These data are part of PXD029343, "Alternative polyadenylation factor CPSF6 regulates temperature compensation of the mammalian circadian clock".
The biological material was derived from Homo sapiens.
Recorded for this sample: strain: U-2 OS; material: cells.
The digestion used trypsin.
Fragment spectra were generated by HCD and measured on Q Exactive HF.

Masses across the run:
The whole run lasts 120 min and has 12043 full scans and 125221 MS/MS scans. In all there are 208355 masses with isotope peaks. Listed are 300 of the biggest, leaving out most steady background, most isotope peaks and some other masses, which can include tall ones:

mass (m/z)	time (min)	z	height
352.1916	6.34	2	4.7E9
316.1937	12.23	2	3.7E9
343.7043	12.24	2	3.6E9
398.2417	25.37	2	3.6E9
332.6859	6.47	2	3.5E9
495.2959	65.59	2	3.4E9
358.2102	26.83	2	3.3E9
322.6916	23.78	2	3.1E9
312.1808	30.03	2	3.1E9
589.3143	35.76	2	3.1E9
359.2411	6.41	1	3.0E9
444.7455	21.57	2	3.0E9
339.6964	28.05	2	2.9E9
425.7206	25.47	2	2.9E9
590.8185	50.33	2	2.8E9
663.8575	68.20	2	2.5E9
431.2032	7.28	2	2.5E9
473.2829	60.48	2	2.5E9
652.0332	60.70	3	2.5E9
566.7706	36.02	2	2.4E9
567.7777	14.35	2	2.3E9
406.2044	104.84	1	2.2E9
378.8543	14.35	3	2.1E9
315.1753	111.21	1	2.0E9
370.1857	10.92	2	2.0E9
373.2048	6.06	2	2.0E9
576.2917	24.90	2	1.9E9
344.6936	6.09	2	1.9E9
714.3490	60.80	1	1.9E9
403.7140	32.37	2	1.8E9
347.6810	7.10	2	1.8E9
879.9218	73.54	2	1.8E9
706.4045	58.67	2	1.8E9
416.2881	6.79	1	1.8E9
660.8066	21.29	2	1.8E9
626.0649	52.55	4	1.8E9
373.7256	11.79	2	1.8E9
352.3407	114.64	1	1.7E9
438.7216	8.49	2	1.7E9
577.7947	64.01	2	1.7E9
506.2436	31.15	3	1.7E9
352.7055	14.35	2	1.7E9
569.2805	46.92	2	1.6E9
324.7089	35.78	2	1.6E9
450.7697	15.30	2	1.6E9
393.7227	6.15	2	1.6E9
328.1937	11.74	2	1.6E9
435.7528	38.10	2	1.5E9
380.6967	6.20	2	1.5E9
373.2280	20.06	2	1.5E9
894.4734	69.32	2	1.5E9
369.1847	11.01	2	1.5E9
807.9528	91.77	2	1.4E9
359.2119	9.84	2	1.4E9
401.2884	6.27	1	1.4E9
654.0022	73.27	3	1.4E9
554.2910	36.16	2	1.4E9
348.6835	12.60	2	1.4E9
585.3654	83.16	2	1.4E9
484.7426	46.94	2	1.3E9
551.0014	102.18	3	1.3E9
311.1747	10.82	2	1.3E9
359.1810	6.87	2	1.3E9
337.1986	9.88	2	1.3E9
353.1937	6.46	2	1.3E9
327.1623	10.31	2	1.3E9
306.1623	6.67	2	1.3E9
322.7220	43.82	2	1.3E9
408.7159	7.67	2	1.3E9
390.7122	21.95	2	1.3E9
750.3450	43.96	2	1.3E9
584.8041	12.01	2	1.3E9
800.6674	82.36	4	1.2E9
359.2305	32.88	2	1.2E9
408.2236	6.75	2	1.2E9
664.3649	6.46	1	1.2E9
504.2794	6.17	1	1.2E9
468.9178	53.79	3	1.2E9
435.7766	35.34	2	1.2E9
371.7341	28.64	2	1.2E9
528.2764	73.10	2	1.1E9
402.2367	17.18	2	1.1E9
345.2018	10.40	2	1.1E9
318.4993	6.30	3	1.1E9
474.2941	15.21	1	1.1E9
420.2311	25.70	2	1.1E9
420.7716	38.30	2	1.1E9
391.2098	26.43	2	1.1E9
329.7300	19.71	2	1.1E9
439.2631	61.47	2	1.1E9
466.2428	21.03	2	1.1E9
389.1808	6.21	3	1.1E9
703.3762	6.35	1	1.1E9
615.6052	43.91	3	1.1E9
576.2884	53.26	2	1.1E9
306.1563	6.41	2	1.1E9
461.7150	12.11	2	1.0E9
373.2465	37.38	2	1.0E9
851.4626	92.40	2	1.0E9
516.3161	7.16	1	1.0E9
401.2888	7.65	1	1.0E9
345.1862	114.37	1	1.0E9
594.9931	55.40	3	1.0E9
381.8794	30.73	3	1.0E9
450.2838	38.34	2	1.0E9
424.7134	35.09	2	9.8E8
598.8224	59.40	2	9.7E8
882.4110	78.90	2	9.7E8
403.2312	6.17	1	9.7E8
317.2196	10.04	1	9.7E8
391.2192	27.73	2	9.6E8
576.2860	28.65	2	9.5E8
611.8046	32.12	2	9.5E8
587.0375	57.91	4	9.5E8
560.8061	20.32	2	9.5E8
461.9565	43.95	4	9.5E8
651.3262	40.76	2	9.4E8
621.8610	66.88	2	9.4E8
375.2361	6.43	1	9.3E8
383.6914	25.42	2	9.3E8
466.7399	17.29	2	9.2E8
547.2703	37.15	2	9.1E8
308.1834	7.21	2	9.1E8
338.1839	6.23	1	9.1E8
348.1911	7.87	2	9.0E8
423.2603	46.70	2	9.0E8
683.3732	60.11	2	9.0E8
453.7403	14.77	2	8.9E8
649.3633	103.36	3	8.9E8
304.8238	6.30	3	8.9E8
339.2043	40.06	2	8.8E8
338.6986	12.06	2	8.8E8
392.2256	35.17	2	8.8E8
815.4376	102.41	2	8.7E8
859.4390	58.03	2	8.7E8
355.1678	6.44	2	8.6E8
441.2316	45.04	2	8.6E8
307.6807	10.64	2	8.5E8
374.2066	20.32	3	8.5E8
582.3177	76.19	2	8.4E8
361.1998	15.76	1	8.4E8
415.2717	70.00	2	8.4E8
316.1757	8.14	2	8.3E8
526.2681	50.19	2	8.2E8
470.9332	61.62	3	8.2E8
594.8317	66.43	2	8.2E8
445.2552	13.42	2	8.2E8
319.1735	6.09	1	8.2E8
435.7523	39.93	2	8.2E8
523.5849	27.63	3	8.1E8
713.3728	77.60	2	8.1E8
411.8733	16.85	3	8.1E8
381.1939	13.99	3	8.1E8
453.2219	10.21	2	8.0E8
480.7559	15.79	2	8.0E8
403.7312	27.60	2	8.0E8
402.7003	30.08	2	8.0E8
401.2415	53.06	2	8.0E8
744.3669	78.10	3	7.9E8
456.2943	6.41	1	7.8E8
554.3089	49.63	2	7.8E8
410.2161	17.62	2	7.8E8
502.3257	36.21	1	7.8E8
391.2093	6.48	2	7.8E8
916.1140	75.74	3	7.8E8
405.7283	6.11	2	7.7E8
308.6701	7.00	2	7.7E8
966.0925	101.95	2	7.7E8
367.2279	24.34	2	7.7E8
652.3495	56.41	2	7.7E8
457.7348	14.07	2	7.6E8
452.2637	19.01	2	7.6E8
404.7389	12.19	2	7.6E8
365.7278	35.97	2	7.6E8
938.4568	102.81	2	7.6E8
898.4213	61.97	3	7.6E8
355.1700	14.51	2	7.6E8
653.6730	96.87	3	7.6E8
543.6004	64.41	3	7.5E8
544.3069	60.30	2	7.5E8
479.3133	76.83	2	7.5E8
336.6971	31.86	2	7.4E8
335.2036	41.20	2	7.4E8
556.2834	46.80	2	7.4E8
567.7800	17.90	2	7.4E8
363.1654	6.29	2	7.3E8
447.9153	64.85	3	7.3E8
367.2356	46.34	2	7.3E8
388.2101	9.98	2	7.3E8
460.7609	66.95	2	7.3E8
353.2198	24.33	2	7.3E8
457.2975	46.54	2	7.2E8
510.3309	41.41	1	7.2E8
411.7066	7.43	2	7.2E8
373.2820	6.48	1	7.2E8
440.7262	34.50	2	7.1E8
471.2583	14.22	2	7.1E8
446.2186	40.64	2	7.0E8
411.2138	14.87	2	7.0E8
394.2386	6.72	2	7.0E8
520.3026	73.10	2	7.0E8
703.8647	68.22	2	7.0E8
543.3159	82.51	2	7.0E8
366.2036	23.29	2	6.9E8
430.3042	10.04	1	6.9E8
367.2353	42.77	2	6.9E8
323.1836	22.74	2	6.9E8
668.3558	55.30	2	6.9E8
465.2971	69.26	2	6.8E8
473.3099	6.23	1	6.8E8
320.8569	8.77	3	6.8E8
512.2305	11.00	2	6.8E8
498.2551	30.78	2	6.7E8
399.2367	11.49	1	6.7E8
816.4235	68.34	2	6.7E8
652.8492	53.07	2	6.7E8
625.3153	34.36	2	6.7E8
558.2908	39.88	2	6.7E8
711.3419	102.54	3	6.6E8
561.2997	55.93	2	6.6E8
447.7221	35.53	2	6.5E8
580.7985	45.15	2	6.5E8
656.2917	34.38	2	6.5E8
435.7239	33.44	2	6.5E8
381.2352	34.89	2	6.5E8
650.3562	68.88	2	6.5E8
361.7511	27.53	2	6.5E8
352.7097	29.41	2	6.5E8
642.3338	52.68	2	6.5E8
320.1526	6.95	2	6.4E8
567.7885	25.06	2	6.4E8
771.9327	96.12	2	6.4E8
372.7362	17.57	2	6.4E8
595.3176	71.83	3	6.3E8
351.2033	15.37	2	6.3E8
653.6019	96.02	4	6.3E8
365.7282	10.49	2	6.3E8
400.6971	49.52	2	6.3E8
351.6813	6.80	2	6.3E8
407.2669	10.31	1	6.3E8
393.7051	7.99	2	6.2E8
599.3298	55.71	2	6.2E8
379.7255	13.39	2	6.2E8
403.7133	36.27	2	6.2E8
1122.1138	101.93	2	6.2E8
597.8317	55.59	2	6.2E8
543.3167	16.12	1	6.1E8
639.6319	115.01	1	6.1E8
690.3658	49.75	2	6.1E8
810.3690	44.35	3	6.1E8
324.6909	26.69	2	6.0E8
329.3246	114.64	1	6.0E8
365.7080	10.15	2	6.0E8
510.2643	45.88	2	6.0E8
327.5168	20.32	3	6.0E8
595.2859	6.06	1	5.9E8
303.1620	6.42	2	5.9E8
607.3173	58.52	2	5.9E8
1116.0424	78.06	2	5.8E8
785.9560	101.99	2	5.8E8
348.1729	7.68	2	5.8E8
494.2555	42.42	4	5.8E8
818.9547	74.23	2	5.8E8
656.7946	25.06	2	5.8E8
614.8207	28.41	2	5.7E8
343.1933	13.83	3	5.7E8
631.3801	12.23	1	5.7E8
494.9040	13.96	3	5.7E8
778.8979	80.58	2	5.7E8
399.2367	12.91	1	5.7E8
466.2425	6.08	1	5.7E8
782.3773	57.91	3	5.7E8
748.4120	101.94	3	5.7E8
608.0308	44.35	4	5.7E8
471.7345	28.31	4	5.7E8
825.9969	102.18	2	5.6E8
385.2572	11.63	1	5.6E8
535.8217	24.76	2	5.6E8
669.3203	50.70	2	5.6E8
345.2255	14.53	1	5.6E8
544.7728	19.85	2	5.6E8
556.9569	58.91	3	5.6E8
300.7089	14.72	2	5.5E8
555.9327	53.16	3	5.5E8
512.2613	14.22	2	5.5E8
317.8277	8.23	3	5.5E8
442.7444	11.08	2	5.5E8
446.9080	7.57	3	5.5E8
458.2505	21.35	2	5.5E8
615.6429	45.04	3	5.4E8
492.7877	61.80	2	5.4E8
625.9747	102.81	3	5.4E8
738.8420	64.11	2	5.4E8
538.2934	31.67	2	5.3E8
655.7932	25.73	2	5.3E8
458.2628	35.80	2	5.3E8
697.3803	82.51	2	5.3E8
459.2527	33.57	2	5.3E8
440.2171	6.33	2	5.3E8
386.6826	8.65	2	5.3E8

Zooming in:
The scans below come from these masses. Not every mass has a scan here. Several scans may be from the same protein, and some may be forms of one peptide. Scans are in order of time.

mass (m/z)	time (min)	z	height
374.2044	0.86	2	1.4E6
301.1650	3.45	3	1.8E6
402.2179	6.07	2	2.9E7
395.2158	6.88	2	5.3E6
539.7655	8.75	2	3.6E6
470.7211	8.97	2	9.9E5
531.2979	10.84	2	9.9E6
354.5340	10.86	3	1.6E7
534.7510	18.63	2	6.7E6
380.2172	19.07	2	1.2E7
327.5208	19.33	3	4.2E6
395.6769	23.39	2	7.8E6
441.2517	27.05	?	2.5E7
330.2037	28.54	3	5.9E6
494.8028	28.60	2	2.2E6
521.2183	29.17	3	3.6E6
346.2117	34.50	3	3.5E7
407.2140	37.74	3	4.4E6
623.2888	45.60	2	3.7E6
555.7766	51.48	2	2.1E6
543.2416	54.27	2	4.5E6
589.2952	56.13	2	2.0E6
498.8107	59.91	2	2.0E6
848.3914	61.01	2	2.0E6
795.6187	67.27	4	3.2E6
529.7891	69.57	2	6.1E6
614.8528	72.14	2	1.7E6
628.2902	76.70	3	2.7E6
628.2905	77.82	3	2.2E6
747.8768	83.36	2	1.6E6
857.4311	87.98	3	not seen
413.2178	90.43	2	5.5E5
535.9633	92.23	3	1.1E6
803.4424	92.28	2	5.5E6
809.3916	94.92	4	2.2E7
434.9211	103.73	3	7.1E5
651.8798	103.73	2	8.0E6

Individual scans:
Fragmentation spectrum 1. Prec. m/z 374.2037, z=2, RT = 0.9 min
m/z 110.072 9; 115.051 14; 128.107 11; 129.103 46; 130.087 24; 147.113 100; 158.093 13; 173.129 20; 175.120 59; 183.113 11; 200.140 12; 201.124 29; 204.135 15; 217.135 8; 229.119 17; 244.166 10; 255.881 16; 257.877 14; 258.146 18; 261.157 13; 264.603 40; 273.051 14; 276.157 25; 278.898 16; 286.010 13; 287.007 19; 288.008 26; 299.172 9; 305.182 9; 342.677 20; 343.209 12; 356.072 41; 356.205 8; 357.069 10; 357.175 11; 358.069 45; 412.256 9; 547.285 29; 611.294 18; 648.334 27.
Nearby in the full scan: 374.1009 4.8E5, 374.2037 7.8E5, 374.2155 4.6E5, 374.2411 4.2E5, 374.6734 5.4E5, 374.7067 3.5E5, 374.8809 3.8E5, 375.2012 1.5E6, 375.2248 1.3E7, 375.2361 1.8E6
Identified fragments: 147.113 -> y1 +K, 204.135 -> y2 +G, 305.182 -> y3 +T, 547.285 -> y6 +GAN, 648.334 -> y7 +T, 201.124 -> b2 +VT, 258.146 -> b3 +G, 129.103 -> y1-18, 130.087 -> y1-17, 183.113 -> b2-18, 173.129 -> a2
Plausible peptides: {"VTGANTGK": 0.99}

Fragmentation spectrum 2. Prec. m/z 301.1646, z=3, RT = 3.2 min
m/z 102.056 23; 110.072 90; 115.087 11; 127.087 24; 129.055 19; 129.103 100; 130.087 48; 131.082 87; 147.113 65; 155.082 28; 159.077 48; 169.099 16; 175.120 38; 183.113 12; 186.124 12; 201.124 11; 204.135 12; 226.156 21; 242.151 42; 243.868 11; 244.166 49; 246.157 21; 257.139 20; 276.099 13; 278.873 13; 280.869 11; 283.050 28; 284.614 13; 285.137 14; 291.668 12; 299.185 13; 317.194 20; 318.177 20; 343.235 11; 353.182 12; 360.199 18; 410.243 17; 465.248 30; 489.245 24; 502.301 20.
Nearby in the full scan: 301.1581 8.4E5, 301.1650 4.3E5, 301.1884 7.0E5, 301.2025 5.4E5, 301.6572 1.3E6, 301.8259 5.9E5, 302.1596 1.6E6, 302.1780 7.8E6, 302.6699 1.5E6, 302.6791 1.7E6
Identified fragments: 175.120 -> y1 +R, 246.157 -> y2 +A, 317.194 -> y3 +A, 226.156 -> b2 +KP, 299.185 -> y3-18, 169.099 -> b3-18^2, 102.056 -> immonium E
Plausible peptides: {"KPETEAAR": 0.70, "LENQVGGGK": 0.05, "anything else": 0.25}
The fragments do not clearly separate these candidates.

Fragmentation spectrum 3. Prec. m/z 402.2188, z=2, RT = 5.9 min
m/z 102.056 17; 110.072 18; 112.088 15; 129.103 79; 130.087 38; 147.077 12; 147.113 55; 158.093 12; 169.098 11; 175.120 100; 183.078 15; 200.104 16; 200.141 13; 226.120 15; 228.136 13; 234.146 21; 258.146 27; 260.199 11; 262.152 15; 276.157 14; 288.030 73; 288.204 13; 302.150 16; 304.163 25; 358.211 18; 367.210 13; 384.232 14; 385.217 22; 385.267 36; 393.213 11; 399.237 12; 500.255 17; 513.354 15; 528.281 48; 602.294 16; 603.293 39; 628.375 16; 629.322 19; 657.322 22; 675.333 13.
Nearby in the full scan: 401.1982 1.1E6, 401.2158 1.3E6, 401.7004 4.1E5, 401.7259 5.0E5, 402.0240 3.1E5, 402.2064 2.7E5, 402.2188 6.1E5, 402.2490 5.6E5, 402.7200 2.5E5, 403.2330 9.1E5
Identified fragments: 147.113 -> y1 +K, 276.157 -> y2 +E, 675.333 -> y7, 200.141 -> b2 +KA, 399.237 -> b5 +AGA, 528.281 -> b6 +E, 657.322 -> b7 +E, 129.103 -> y1-18, 130.087 -> y1-17, 258.146 -> y2-18, 393.213 -> prec-18^2, 200.104 -> int(AAG), 102.056 -> immonium E
Plausible peptides: {"KAAGAEEK": 0.99}

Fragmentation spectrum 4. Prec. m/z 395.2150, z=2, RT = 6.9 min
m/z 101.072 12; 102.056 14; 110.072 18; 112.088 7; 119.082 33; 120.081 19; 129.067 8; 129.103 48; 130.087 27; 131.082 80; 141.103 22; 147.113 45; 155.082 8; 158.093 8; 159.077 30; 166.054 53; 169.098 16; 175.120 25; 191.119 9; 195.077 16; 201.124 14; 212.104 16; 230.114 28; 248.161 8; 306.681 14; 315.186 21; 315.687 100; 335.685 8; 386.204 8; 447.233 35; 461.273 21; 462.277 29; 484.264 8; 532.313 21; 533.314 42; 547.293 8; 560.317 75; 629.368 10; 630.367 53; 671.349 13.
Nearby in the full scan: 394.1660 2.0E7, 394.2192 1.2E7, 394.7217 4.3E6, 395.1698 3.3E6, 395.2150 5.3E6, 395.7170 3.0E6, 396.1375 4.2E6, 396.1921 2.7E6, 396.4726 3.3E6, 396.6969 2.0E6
Identified fragments: 175.120 -> y1 +R, 447.233 -> y4 +SQG, 560.317 -> y5 +L, 230.114 -> b2 +TQ, 158.093 -> y1-17, 671.349 -> y6-17, 335.685 -> y6-18^2, 212.104 -> b2-18, 386.204 -> prec-18^2, 101.072 -> immonium Q, 112.088 -> immonium R-17
Plausible peptides: {"TQLSQGR": 0.98}

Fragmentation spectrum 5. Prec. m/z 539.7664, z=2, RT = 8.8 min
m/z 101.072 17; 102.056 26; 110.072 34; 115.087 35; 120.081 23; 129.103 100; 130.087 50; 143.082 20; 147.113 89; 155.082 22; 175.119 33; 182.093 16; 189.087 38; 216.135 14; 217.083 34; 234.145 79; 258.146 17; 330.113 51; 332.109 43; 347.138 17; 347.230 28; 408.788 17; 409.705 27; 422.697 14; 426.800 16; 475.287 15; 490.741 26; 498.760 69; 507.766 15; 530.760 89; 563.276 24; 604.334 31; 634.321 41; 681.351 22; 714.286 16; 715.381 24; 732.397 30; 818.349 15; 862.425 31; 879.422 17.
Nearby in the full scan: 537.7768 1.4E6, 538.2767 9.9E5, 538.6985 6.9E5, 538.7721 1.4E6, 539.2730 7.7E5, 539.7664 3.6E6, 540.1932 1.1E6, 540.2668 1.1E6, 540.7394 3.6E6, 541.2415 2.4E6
Identified fragments: 147.113 -> y1 +K, 234.145 -> y2 +S, 347.230 -> y3 +L, 475.287 -> y4 +Q, 604.334 -> y5 +E, 732.397 -> y6 +Q, 879.422 -> y7 +M[Oxidation], 347.138 -> b3 +QAM[Oxidation], 129.103 -> y1-18, 130.087 -> y1-17, 216.135 -> y2-18, 182.093 -> b2-18, 330.113 -> b3-17, 714.286 -> b6-18, 101.072 -> a1, 507.766 -> prec-64^2, 530.760 -> prec-18^2, 102.056 -> immonium E
Plausible peptides: {"QAM[Oxidation]QEQLSK": 0.99}
Probable co-eluting peptide: SEDIASQSNK, charge 2, m/z 539.76; its peaks: 217.083 -> b2, 332.109 -> b3, 563.276 -> y5, 634.321 -> y6, 862.425 -> y8

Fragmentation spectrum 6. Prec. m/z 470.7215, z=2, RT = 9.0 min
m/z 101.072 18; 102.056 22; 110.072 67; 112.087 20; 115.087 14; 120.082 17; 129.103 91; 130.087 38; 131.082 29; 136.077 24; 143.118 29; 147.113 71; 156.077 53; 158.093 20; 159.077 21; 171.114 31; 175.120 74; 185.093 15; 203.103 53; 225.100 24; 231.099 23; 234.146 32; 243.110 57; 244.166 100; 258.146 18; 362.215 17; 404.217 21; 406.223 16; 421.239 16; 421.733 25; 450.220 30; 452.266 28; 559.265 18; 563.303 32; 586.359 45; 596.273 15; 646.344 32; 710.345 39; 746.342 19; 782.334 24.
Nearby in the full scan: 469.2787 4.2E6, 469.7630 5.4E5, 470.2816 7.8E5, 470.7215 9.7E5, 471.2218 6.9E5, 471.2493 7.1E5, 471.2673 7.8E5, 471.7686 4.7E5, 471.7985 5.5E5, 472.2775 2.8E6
Identified fragments: 147.113 -> y1 +K, 234.146 -> y2 +S, 450.220 -> y4 +SE, 563.303 -> y5 +L, 710.345 -> y6 +M[Oxidation], 231.099 -> b2 +TE, 129.103 -> y1-18, 130.087 -> y1-17, 646.344 -> y6-64, 203.103 -> a2, 102.056 -> immonium E
Plausible peptides: {"TEM[Oxidation]LSESK": 0.99}

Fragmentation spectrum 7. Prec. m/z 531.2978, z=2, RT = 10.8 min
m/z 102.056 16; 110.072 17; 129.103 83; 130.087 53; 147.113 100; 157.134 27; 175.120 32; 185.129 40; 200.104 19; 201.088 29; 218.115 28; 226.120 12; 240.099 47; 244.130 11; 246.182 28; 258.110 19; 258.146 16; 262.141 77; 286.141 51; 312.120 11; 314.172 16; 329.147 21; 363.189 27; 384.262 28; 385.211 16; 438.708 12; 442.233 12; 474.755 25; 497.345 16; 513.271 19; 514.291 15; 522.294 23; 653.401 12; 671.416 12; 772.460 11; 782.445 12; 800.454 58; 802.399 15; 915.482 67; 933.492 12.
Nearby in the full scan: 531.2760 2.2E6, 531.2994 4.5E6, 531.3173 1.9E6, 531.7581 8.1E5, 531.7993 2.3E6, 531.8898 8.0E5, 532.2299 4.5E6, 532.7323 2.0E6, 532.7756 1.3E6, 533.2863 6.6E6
Identified fragments: 147.113 -> y1 +K, 262.141 -> y2 +D, 474.755 -> y9^2, 384.262 -> b4, 497.345 -> b5 +L, 671.416 -> b7 +SS, 800.454 -> b8 +E, 915.482 -> b9 +D, 129.103 -> y1-18, 130.087 -> y1-17, 244.130 -> y2-18, 653.401 -> b7-18, 782.445 -> b8-18, 772.460 -> a8, 522.294 -> prec-18^2, 102.056 -> immonium E
Plausible peptides: {"LGGK[Dimethyl]LSSEDK": 0.85, "anything else": 0.15}

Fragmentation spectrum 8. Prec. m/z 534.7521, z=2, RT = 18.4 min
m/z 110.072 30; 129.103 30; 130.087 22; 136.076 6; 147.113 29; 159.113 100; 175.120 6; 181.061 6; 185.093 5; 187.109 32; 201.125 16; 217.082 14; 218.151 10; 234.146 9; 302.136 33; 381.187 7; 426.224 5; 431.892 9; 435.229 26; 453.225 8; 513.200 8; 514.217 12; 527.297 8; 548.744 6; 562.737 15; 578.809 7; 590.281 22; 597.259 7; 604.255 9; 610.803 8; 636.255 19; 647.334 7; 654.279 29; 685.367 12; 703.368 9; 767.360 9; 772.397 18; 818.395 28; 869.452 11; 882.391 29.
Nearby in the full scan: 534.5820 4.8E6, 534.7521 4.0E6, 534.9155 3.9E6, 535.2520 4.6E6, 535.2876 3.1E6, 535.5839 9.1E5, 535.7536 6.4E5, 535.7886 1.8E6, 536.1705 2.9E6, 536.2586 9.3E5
Identified fragments: 147.113 -> y1 +K, 597.259 -> y5, 654.279 -> y6 +G, 767.360 -> y7 +L, 882.391 -> y8 +D, 187.109 -> b2 +SV, 302.136 -> b3 +D, 129.103 -> y1-18, 130.087 -> y1-17, 590.281 -> y6-64, 703.368 -> y7-64, 818.395 -> y8-64, 159.113 -> a2, 217.082 -> int(SE)
Plausible peptides: {"SVDLGSESM[Oxidation]K": 0.99}

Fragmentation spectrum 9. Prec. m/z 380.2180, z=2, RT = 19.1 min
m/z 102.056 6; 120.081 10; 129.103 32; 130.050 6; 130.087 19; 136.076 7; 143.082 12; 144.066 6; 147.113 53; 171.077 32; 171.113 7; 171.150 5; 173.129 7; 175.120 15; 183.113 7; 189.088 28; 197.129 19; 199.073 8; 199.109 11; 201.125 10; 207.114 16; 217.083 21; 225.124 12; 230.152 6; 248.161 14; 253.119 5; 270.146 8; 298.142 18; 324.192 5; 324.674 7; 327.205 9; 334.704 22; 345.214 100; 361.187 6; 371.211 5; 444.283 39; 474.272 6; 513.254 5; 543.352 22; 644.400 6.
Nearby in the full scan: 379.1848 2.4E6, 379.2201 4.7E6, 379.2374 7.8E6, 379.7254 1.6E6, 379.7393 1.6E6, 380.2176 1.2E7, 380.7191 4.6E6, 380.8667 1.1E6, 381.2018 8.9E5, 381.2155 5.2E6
Identified fragments: 147.113 -> y1 +K, 248.161 -> y2 +T, 345.214 -> y3 +P, 444.283 -> y4 +V, 543.352 -> y5 +V, 644.400 -> y6 +T, 217.083 -> b2 +N[Deamidated]T, 129.103 -> y1-18, 130.087 -> y1-17, 230.152 -> y2-18, 327.205 -> y3-18, 199.073 -> b2-18, 298.142 -> b3-18, 189.088 -> a2, 371.211 -> prec-18^2, 171.113 -> int(PT-28), 173.129 -> int(TV-28), 183.113 -> int(TV-18), 197.129 -> int(VP), 199.109 -> int(PT), 201.125 -> int(TV)
Plausible peptides: {"N[Deamidated]TVVPTK": 0.99}

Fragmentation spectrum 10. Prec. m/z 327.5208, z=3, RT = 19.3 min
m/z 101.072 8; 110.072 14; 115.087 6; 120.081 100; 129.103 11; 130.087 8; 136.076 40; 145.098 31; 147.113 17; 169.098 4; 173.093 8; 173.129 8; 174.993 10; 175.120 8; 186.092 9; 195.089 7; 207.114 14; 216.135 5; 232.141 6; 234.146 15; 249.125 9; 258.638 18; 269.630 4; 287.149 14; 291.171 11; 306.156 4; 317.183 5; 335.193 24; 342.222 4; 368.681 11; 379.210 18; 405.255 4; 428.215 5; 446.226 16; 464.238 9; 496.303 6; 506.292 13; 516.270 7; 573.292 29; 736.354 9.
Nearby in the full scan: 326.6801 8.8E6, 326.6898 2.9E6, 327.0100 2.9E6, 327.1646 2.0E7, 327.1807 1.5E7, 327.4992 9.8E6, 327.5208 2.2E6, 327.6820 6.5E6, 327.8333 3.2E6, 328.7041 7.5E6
Identified fragments: 175.120 -> y1 +R, 496.303 -> y4 +LAH, 317.183 -> y5^2 +H, 335.193 -> b6^2, 173.129 -> a2, 110.072 -> immonium H, 120.081 -> immonium F
Plausible peptides: {"TVFHLAHR": 0.75, "FLSSAAAVSK": 0.10, "anything else": 0.15}
The fragments do not clearly separate these candidates.
Probable co-eluting peptide: TAAYGHFGR, charge 3, m/z 327.16; its peaks: 173.093 -> b2, 232.141 -> y2, 379.210 -> y3, 516.270 -> y4, 573.292 -> y5, 736.354 -> y6

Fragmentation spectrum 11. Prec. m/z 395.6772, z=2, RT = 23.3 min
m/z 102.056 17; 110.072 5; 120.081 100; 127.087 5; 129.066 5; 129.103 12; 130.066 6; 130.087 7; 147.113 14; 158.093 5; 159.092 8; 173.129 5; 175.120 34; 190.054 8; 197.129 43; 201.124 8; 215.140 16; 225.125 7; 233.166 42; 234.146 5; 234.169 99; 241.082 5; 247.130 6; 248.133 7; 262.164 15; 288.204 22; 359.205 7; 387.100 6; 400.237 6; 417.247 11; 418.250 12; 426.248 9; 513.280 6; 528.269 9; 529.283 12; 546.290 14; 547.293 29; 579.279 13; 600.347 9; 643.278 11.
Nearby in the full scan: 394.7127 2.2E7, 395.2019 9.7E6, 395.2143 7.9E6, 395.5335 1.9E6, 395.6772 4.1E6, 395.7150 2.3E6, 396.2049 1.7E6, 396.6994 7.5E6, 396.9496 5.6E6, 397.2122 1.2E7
Identified fragments: -
Plausible peptides: not identified

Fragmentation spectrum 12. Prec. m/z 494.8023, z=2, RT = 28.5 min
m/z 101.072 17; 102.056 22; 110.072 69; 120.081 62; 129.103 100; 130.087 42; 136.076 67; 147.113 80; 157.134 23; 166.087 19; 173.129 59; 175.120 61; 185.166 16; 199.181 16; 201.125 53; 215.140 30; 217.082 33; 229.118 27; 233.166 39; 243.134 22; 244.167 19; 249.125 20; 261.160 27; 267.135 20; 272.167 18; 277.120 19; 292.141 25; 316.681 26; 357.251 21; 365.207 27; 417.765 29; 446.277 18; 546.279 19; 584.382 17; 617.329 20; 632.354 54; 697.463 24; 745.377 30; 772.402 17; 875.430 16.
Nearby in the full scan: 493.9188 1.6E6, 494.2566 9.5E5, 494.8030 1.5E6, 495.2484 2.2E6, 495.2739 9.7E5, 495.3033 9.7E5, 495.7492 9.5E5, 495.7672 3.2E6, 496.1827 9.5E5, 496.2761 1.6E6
Identified fragments: 147.113 -> y1 +K, 357.251 -> y3 +PI, 584.382 -> y5 +IN, 697.463 -> y6 +I, 417.765 -> y7^2 +H, 446.277 -> y8^2 +G, 292.141 -> b3 +PGH, 632.354 -> b6 +IIN, 316.681 -> b6^2, 365.207 -> b7^2 +P, 129.103 -> y1-18, 130.087 -> y1-17, 110.072 -> immonium H
Plausible peptides: {"PGHIINPIK": 0.99}

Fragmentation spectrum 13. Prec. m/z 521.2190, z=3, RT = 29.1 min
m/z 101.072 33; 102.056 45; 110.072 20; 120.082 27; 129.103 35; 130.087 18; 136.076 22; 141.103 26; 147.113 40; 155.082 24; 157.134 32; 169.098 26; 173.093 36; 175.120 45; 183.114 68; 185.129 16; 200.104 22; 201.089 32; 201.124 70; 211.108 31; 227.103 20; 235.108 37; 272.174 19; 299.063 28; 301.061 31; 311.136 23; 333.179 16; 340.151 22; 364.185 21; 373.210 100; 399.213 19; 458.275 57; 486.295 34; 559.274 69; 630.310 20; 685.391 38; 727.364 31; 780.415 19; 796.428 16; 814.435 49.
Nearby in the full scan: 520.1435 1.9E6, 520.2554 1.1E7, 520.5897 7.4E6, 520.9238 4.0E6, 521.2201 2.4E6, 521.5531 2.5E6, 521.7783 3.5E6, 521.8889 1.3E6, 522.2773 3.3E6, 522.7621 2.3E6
Identified fragments: 147.113 -> y1 +K, 333.179 -> y3 +GE, 559.274 -> y5 +PE, 630.310 -> y6 +A, 727.364 -> y7 +P, 364.185 -> y7^2, 201.089 -> b2 +AE, 129.103 -> y1-18, 130.087 -> y1-17, 311.136 -> b4-18, 173.093 -> a2, 102.056 -> immonium E
Plausible peptides: {"AEAGPEGVAPAPEGEK and an iron(III) ion in place of three protons (+52.911 Da), position not fixed by the fragments": 0.40, "anything else": 0.60}

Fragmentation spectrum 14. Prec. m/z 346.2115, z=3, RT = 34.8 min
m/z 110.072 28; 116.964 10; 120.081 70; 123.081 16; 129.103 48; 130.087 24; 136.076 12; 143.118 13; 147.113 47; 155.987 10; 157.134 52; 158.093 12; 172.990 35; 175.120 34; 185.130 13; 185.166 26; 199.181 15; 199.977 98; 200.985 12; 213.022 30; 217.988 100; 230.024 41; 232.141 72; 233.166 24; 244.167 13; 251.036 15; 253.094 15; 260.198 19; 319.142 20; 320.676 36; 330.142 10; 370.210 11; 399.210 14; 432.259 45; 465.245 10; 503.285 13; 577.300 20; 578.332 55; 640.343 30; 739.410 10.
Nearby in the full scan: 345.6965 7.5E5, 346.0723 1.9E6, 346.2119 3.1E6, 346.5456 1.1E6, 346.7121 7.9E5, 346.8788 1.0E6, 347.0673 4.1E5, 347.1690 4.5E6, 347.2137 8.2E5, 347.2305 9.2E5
Identified fragments: 147.113 -> y1 +K, 503.285 -> y4 +DLQ, 640.343 -> y5 +H, 320.676 -> y5^2, 739.410 -> y6 +V, 370.210 -> y6^2, 185.130 -> b2 +AL, 129.103 -> y1-18, 130.087 -> y1-17, 157.134 -> a2, 465.245 -> int(LVHD), 110.072 -> immonium H
Plausible peptides: {"ALLVHDLQK": 0.95}

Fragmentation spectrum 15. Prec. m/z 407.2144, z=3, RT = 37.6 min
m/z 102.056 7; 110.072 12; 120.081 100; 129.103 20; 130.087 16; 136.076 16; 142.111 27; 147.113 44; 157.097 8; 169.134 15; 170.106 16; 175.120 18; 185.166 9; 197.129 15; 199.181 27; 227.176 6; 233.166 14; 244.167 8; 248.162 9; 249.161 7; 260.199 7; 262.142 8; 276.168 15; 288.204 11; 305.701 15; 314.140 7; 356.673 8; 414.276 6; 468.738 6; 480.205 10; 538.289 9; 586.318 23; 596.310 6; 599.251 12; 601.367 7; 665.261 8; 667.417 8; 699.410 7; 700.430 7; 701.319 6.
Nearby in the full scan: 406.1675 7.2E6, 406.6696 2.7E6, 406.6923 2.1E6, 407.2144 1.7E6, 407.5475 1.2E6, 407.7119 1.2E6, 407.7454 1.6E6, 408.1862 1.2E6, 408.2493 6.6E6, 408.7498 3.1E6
Identified fragments: 175.120 -> y1 +R, 538.289 -> y4 +SLY, 468.738 -> y7^2 +FNH, 157.097 -> a2, 110.072 -> immonium H, 120.081 -> immonium F, 136.076 -> immonium Y
Plausible peptides: {"SPVFNHSLYR": 0.70, "DKLDETGNSLK": 0.10, "anything else": 0.20}
The fragments do not clearly separate these candidates.

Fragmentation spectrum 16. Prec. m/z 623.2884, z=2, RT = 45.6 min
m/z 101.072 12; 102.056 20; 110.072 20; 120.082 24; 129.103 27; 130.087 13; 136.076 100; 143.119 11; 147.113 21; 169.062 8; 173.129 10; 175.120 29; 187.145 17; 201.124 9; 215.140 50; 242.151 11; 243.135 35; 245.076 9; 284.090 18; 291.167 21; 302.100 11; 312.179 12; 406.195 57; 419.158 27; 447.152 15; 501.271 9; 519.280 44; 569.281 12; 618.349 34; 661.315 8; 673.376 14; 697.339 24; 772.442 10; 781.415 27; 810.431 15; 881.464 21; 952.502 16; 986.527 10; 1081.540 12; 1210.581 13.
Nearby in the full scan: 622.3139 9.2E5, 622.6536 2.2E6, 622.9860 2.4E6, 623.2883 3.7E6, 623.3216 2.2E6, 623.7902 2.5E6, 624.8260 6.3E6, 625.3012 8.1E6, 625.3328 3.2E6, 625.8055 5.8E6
Identified fragments: 147.113 -> y1 +K, 291.167 -> y3 +GS, 406.195 -> y4 +N[Deamidated], 519.280 -> y5 +L, 618.349 -> y6 +V, 781.415 -> y7 +Y, 302.100 -> b3 +EGD, 129.103 -> y1-18, 130.087 -> y1-17, 501.271 -> y5-18, 169.062 -> b2-18, 284.090 -> b3-18, 447.152 -> b4-18, 102.056 -> a1, 136.076 -> immonium Y
Plausible peptides: {"EGDYYVLN[Deamidated]GSK": 0.99}

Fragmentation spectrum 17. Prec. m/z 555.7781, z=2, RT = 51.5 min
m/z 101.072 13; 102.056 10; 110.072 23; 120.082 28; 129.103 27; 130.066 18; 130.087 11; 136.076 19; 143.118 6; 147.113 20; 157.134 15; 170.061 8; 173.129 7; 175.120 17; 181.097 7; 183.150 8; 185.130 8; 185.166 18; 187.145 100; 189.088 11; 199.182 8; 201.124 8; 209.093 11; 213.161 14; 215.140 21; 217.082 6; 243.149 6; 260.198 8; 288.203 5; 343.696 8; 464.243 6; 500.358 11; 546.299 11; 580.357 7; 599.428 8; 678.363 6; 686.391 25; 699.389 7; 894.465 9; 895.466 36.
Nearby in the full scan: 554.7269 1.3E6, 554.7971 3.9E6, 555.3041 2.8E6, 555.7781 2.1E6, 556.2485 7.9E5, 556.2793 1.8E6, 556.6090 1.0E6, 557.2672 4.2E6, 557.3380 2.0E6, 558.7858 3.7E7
Identified fragments: 686.391 -> y6, 343.696 -> y6^2, 209.093 -> b2 +[Gln->pyro-Glu]-QP, 181.097 -> a2, 101.072 -> immonium Q, 102.056 -> immonium E
Plausible peptides: {"[Gln->pyro-Glu]-QPDTPTELRA": 0.55, "anything else": 0.45}

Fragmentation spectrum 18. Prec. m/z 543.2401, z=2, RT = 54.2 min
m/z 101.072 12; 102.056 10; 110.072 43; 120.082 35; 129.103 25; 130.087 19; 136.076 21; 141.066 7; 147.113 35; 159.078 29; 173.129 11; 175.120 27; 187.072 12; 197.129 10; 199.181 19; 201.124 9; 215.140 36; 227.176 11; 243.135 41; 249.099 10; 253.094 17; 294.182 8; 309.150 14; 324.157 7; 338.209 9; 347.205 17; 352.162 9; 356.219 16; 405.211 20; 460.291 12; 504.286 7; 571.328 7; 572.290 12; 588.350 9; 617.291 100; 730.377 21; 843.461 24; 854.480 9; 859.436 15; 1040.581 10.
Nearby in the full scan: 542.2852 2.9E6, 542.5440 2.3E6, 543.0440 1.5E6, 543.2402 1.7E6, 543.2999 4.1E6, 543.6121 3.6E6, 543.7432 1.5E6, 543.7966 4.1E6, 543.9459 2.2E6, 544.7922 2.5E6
Identified fragments: -
Plausible peptides: unassigned

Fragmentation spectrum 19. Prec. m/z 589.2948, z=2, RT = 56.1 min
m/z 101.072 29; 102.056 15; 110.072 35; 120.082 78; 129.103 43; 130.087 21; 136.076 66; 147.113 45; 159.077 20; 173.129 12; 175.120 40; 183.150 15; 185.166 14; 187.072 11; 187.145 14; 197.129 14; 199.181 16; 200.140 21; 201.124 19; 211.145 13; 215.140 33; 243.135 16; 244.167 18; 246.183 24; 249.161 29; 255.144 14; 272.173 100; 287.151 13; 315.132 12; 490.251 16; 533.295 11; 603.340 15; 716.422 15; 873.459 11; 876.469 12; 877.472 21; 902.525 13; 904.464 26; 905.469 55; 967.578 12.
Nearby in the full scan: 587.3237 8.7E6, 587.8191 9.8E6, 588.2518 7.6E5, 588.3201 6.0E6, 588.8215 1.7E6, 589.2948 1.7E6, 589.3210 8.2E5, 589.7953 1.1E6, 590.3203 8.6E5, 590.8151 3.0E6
Identified fragments: 147.113 -> y1 +K, 246.183 -> y2 +V, 490.251 -> y4 +ED, 603.340 -> y5 +I, 716.422 -> y6 +L, 187.072 -> b2 +DA, 315.132 -> b3 +Q, 129.103 -> y1-18, 130.087 -> y1-17, 159.077 -> a2, 101.072 -> immonium Q, 102.056 -> immonium E
Plausible peptides: {"DAQM[Oxidation]LIEDVK": 0.99}

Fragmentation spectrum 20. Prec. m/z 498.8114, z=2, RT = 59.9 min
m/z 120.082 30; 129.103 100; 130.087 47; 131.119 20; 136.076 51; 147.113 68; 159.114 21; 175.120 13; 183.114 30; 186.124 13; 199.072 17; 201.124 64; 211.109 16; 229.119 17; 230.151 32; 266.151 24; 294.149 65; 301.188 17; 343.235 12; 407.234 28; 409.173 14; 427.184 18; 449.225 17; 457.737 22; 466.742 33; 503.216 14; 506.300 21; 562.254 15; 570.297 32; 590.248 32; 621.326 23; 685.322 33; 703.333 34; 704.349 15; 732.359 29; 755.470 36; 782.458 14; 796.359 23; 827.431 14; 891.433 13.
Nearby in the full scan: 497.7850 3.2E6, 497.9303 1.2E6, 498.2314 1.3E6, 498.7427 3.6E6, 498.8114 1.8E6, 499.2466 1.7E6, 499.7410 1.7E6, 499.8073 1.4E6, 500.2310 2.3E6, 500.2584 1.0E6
Identified fragments: 147.113 -> y1 +K, 301.188 -> y3 +GP, 755.470 -> y7, 129.103 -> y1-18, 130.087 -> y1-17
Plausible peptides: {"LQDLLLGPK": 0.90}

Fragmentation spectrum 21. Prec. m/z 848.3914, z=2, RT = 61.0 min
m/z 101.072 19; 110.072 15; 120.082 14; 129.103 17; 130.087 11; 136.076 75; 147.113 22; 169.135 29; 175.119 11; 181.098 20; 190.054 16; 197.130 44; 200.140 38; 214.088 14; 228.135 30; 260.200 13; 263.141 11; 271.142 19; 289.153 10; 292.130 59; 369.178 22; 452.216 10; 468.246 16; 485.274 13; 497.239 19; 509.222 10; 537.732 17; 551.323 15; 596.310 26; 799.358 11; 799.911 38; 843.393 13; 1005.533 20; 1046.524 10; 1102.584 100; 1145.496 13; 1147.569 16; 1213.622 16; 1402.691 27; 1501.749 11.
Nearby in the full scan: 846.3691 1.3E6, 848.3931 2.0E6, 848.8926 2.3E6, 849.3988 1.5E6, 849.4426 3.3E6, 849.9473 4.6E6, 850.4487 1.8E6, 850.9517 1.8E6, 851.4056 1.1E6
Identified fragments: 289.153 -> y3 +QAA, 452.216 -> y4 +Y, 228.135 -> b2 +NI, 799.358 -> b8, 1145.496 -> b12, 271.142 -> y3-18, 200.140 -> a2, 101.072 -> immonium Q, 136.076 -> immonium Y
Plausible peptides: {"NINADEAAAM[Oxidation]GAVYQAA": 0.90}

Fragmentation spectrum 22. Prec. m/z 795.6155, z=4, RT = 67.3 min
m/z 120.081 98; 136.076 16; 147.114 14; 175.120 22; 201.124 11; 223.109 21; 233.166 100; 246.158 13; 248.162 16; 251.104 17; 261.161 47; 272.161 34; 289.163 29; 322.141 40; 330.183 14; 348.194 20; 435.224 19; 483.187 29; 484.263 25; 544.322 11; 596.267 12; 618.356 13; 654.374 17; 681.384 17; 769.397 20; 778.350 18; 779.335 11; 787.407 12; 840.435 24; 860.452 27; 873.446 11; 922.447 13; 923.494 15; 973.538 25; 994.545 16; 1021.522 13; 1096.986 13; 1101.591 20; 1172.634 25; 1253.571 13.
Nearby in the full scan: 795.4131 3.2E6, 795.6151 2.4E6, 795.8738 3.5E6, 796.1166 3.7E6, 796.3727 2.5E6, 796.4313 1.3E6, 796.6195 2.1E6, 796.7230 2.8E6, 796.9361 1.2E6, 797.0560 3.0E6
Identified fragments: 175.120 -> y1 +R, 246.158 -> y2 +A, 484.263 -> y4 +TH, 654.374 -> y6 +AV, 769.397 -> y7 +D, 840.435 -> y8 +A, 261.161 -> b2 +FL, 348.194 -> b3 +S, 923.494 -> b8, 1096.986 -> b20^2, 330.183 -> b3-18, 233.166 -> a2, 201.124 -> int(LS), 223.109 -> int(SY-28), 251.104 -> int(SY), 272.161 -> int(AVT), 322.141 -> int(SYA), 435.224 -> int(LSYA), 120.081 -> immonium F, 136.076 -> immonium Y
Plausible peptides: {"FLSYALIDPTHEGTAEGM[Oxidation]ENM[Oxidation]ADAVTHAR": 0.90}

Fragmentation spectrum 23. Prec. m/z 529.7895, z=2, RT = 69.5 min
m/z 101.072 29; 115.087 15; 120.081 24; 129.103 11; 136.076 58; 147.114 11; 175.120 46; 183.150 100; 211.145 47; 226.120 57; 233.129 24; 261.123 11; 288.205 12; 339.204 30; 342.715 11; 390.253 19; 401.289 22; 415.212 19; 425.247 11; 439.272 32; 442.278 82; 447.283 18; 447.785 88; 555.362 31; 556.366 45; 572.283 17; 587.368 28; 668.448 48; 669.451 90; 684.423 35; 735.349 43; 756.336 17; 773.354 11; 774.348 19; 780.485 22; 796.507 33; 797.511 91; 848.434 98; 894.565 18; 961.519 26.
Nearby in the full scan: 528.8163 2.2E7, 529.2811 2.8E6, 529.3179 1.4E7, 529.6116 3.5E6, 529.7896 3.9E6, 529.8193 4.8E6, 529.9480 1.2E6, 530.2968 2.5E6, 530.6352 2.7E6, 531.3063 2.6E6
Identified fragments: 175.120 -> y1 +R, 572.283 -> y4 +SYF, 735.349 -> y5 +Y, 848.434 -> y6 +L, 961.519 -> y7 +I, 211.145 -> b2 +PI, 183.150 -> a2, 120.081 -> immonium F, 136.076 -> immonium Y
Plausible peptides: {"PILYSYFR": 0.99}

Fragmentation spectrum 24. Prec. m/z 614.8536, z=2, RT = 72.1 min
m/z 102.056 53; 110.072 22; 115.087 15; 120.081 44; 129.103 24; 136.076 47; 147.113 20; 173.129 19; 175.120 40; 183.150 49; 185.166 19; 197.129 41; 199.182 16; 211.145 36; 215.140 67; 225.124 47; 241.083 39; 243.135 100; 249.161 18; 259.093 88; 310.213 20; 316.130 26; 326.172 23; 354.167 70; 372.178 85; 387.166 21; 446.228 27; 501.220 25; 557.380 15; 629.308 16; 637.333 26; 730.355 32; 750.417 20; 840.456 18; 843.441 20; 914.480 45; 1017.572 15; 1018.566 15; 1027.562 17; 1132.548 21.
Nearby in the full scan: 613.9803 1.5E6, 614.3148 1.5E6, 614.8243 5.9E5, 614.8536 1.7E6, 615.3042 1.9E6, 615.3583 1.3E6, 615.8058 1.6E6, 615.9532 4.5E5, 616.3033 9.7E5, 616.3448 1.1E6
Identified fragments: 147.113 -> y1 +K, 446.228 -> y4 +PDS, 1018.566 -> y9, 211.145 -> b2 +PI, 310.213 -> b3 +V, 129.103 -> y1-18, 183.150 -> a2, 120.081 -> immonium F
Plausible peptides: {"PIVVFLNPDSK": 0.55, "anything else": 0.45}

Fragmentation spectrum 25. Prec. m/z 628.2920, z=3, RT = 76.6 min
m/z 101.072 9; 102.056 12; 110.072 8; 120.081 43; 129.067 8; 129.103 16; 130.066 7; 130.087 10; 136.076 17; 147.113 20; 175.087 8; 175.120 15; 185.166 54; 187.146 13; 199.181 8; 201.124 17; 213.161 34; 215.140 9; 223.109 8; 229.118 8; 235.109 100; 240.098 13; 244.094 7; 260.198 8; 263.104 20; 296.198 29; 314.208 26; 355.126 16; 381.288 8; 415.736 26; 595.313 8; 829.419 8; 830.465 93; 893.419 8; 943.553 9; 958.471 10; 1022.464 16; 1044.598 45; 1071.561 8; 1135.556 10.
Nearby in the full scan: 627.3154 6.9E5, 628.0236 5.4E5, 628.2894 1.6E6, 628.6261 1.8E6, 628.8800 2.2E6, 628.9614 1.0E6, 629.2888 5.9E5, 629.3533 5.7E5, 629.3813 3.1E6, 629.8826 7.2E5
Identified fragments: 147.113 -> y1 +K, 260.198 -> y2 +I, 893.419 -> y7, 1022.464 -> y8 +E, 1135.556 -> y9 +L, 263.104 -> b2 +DF, 129.103 -> y1-18, 130.087 -> y1-17, 314.208 -> y3-17, 829.419 -> y7-64, 958.471 -> y8-64, 235.109 -> a2, 101.072 -> immonium Q, 102.056 -> immonium E, 110.072 -> immonium H, 120.081 -> immonium F, 136.076 -> immonium Y
Plausible peptides: {"DFEQDILEDM[Oxidation]YHAIK": 0.90}

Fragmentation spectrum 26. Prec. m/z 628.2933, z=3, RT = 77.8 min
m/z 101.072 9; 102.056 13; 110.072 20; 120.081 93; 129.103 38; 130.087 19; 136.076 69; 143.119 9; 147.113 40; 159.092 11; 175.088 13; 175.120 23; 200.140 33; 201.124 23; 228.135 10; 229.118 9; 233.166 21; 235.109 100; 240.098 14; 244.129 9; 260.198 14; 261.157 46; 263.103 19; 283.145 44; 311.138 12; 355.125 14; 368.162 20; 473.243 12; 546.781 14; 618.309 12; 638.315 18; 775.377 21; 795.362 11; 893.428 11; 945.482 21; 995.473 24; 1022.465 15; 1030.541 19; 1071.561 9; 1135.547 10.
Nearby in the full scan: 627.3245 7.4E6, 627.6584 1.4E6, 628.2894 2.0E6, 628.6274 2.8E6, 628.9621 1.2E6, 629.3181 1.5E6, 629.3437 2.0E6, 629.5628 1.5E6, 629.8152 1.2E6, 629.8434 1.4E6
The same precursor as scan 25. Recurring here: scan 25's b2, y1, y2, y7, y8 and y9.
Identified fragments: 147.113 -> y1 +K, 260.198 -> y2 +I, 893.428 -> y7, 1022.465 -> y8 +E, 1135.547 -> y9 +L, 263.103 -> b2 +DF, 129.103 -> y1-18, 130.087 -> y1-17, 235.109 -> a2, 201.124 -> int(DI-28), 229.118 -> int(DI), 101.072 -> immonium Q, 102.056 -> immonium E, 110.072 -> immonium H, 120.081 -> immonium F, 136.076 -> immonium Y
Plausible peptides: {"DFEQDILEDM[Oxidation]YHAIK": 0.90}

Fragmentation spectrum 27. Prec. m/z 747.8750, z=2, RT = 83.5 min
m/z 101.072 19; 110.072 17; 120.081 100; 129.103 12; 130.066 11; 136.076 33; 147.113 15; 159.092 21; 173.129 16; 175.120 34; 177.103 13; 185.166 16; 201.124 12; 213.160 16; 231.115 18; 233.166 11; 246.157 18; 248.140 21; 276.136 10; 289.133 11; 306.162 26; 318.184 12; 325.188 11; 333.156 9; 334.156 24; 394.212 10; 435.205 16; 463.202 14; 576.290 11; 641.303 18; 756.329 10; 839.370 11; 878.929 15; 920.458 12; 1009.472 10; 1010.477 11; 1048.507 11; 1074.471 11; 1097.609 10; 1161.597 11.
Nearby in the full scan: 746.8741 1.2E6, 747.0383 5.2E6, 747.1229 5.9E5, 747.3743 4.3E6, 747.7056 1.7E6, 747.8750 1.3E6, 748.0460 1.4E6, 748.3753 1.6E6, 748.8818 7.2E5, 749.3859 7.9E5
Identified fragments: 175.120 -> y1 +R, 920.458 -> y7, 1048.507 -> y8 +Q, 1161.597 -> y9 +I, 334.156 -> b2 +WF, 306.162 -> a2, 101.072 -> immonium Q, 120.081 -> immonium F, 159.092 -> immonium W
Plausible peptides: {"WFIQQEM[Oxidation]DLLR": 0.90}

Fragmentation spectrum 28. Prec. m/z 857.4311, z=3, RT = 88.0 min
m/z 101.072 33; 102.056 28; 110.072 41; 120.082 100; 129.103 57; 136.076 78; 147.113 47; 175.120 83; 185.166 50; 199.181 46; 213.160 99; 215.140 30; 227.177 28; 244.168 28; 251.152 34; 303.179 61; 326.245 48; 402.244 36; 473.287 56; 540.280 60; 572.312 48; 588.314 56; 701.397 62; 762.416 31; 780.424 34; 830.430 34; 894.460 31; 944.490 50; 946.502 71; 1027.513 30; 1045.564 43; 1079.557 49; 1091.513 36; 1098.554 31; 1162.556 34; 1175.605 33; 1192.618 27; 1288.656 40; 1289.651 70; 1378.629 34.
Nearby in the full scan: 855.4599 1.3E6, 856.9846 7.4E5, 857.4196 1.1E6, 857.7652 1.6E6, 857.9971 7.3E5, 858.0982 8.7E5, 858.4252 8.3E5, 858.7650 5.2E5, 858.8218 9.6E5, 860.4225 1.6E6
Identified fragments: 175.120 -> y1 +R, 303.179 -> y2 +Q, 402.244 -> y3 +V, 473.287 -> y4 +A, 588.314 -> y5 +D, 701.397 -> y6 +L, 830.430 -> y7 +E, 944.490 -> y8 +N, 1091.513 -> y9 +M[Oxidation], 1162.556 -> y10 +A, 1378.629 -> y12 +SE, 251.152 -> b2 +HL, 780.424 -> b7, 894.460 -> b8 +N, 1079.557 -> b10 +QG, 540.280 -> b10^2, 1192.618 -> b11 +L, 1098.554 -> y10-64, 762.416 -> b7-18, 1175.605 -> b11-17, 199.181 -> int(LL-28), 227.177 -> int(LL), 101.072 -> immonium Q, 102.056 -> immonium E, 110.072 -> immonium H
Plausible peptides: {"HLLESTVNQGLSEAM[Oxidation]NELDAVQR": 0.99}

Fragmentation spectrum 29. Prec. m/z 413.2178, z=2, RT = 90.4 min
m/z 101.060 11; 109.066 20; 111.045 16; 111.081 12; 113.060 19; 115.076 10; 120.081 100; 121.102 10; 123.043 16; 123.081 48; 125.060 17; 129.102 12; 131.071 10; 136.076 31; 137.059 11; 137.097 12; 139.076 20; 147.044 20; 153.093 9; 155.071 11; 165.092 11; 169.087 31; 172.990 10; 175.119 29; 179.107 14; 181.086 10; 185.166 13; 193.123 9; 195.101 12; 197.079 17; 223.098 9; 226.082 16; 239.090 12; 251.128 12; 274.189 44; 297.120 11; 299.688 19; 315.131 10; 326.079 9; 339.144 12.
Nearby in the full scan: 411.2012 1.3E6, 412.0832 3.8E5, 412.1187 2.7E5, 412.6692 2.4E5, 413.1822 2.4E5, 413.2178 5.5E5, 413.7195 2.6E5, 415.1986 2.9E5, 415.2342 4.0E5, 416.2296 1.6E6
Identified fragments: -
Plausible peptides: unassigned

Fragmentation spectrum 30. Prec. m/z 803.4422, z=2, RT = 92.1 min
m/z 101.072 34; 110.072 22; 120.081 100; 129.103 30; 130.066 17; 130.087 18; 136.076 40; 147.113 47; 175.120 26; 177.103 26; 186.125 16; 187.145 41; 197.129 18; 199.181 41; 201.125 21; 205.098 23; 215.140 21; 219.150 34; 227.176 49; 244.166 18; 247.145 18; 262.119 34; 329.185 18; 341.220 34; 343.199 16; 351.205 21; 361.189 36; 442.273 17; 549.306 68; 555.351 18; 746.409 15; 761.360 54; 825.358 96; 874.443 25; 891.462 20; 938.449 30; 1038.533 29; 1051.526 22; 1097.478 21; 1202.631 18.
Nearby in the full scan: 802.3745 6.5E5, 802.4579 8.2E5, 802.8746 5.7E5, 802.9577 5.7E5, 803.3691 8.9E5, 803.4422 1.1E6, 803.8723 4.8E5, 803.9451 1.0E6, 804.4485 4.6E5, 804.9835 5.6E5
Identified fragments: 175.120 -> y1 +R, 825.358 -> y6, 938.449 -> y7 +L, 1051.526 -> y8 +L, 227.176 -> b2 +LL, 555.351 -> b5 +LSQ, 761.360 -> y6-64, 874.443 -> y7-64, 199.181 -> a2, 329.185 -> int(LSQ), 101.072 -> immonium Q, 136.076 -> immonium Y
Plausible peptides: {"LLLSQLLPYM[Oxidation]ENR": 0.80, "anything else": 0.20}

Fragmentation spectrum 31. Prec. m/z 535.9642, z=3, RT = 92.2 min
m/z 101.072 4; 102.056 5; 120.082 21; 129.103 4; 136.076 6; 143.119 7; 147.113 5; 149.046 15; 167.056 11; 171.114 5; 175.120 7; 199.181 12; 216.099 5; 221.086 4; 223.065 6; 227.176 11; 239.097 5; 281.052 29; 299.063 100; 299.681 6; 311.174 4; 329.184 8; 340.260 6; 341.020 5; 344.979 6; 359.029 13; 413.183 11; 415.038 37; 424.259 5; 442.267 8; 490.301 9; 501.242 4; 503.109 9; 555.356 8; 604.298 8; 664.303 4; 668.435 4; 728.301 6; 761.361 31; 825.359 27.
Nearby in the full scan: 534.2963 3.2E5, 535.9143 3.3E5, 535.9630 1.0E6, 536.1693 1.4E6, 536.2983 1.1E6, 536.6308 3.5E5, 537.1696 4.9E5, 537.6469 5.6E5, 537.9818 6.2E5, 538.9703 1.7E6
Identified fragments: 175.120 -> y1 +R, 728.301 -> y5, 825.359 -> y6 +P, 413.183 -> y6^2, 227.176 -> b2 +LL, 340.260 -> b3 +L, 555.356 -> b5 +SQ, 668.435 -> b6 +L, 501.242 -> y4-64, 664.303 -> y5-64, 761.361 -> y6-64, 199.181 -> a2, 311.174 -> int(LSQ-18), 329.184 -> int(LSQ), 442.267 -> int(LLSQ), 101.072 -> immonium Q, 102.056 -> immonium E, 136.076 -> immonium Y
Plausible peptides: {"LLLSQLLPYM[Oxidation]ENR": 0.99}

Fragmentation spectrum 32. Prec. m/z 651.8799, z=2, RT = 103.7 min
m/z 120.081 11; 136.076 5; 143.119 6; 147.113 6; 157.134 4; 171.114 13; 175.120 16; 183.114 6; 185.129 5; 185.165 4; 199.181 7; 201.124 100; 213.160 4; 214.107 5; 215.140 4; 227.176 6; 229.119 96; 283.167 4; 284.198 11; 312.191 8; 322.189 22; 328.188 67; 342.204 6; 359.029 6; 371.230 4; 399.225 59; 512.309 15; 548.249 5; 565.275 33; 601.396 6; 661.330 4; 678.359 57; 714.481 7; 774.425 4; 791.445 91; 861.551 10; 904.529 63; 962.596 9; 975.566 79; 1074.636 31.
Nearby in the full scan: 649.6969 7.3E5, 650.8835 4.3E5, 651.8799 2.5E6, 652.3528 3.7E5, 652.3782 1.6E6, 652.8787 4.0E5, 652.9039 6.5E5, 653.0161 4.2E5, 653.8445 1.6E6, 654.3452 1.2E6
Identified fragments: 175.120 -> y1 +R, 322.189 -> y2 +F, 565.275 -> y4 +NE, 678.359 -> y5 +L, 791.445 -> y6 +I, 904.529 -> y7 +I, 975.566 -> y8 +A, 1074.636 -> y9 +V, 229.119 -> b2 +DI, 328.188 -> b3 +V, 399.225 -> b4 +A, 512.309 -> b5 +I, 548.249 -> y4-17, 661.330 -> y5-17, 201.124 -> a2, 371.230 -> a4, 143.119 -> int(VA-28), 157.134 -> int(AI-28), 171.114 -> int(VA), 185.129 -> int(AI), 185.165 -> int(IV-28), 199.181 -> int(II-28), 213.160 -> int(IV), 227.176 -> int(II), 284.198 -> int(IVA), 120.081 -> immonium F
Plausible peptides: {"DIVAIILNEFR": 0.99}

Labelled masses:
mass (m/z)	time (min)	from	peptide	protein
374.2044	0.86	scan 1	VTGANTGK	RPS6KB1
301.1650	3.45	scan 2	KPETEAAR (uncertain)	WDR5, if the peptide is right
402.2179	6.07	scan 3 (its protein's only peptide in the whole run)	KAAGAEEK	CBX4 (rests on one peptide)
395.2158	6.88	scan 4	TQLSQGR	LSM14A
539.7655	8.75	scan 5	QAM[Oxidation]QEQLSK	UTP14A
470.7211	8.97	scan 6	TEM[Oxidation]LSESK	ASDURF
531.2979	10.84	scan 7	LGGK[Dimethyl]LSSEDK	HSPA5
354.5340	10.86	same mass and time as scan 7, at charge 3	LGGK[Dimethyl]LSSEDK	HSPA5
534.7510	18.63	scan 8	SVDLGSESM[Oxidation]K	HYOU1
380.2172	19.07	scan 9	N[Deamidated]TVVPTK	HSPA5
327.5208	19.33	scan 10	TVFHLAHR (uncertain)	GBF1, if the peptide is right
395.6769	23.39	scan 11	no label	-
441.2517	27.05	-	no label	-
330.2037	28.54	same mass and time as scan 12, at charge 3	PGHIINPIK	UTP14A
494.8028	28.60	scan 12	PGHIINPIK	UTP14A
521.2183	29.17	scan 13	AEAGPEGVAPAPEGEK with an iron(III) ion in place of three protons (+52.911 Da) (unlocalised) (only a guess)	HYOU1, if the peptide is right
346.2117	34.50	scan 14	ALLVHDLQK	GBF1
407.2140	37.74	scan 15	SPVFNHSLYR (uncertain)	MED15, if the peptide is right
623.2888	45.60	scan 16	EGDYYVLN[Deamidated]GSK	ACADSB
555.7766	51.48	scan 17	[Gln->pyro-Glu]-QPDTPTELRA (uncertain)	GSTZ1, if the peptide is right
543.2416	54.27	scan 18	no label	-
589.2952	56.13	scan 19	DAQM[Oxidation]LIEDVK	SUPT6H
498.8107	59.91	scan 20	LQDLLLGPK	INTS1
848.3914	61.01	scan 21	NINADEAAAM[Oxidation]GAVYQAA	HYOU1
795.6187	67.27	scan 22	FLSYALIDPTHEGTAEGM[Oxidation]ENM[Oxidation]ADAVTHAR	GBF1
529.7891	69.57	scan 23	PILYSYFR	GSTZ1
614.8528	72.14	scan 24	PIVVFLNPDSK (uncertain)	TJP1, if the peptide is right
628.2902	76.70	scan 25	DFEQDILEDM[Oxidation]YHAIK	GBF1
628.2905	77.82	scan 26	DFEQDILEDM[Oxidation]YHAIK	GBF1
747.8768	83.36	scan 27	WFIQQEM[Oxidation]DLLR	PRIM2
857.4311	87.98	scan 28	HLLESTVNQGLSEAM[Oxidation]NELDAVQR	NDC80
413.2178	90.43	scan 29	no label	-
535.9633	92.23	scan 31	LLLSQLLPYM[Oxidation]ENR	DHRS2
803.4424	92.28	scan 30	LLLSQLLPYM[Oxidation]ENR (uncertain)	DHRS2, if the peptide is right
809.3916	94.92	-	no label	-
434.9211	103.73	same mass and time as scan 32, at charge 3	DIVAIILNEFR	PRIM2
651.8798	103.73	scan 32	DIVAIILNEFR	PRIM2

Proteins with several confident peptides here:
- Scans 5 and 12: 2 peptides of U3 small nucleolar RNA-associated protein 14 homolog A (UTP14A, Q9BVJ6). These scans cover residues 321-329 and 725-733 of its 771 residues.
- Scans 7 and 9: 2 peptides of Endoplasmic reticulum chaperone BiP (HSPA5, P11021). These scans cover residues 440-446 and 582-591 of its 654 residues.
- Scans 8 and 21: 2 peptides of Hypoxia up-regulated protein 1 (HYOU1, Q9Y4L1). These scans cover residues 37-46 and 408-424 of its 999 residues. Scan 13 may belong here too.
- Scans 14, 22, 25 and 26: 3 peptides of Golgi-specific brefeldin A-resistance guanine nucleotide exchange factor 1 (GBF1, Q92538). These scans cover residues 92-120, 867-881 and 1572-1580 of its 1860 residues. Scan 10 may belong here too.
- Scans 27 and 32: 2 peptides of DNA primase large subunit (PRIM2, P49643). These scans cover residues 119-129 and 213-223 of its 509 residues.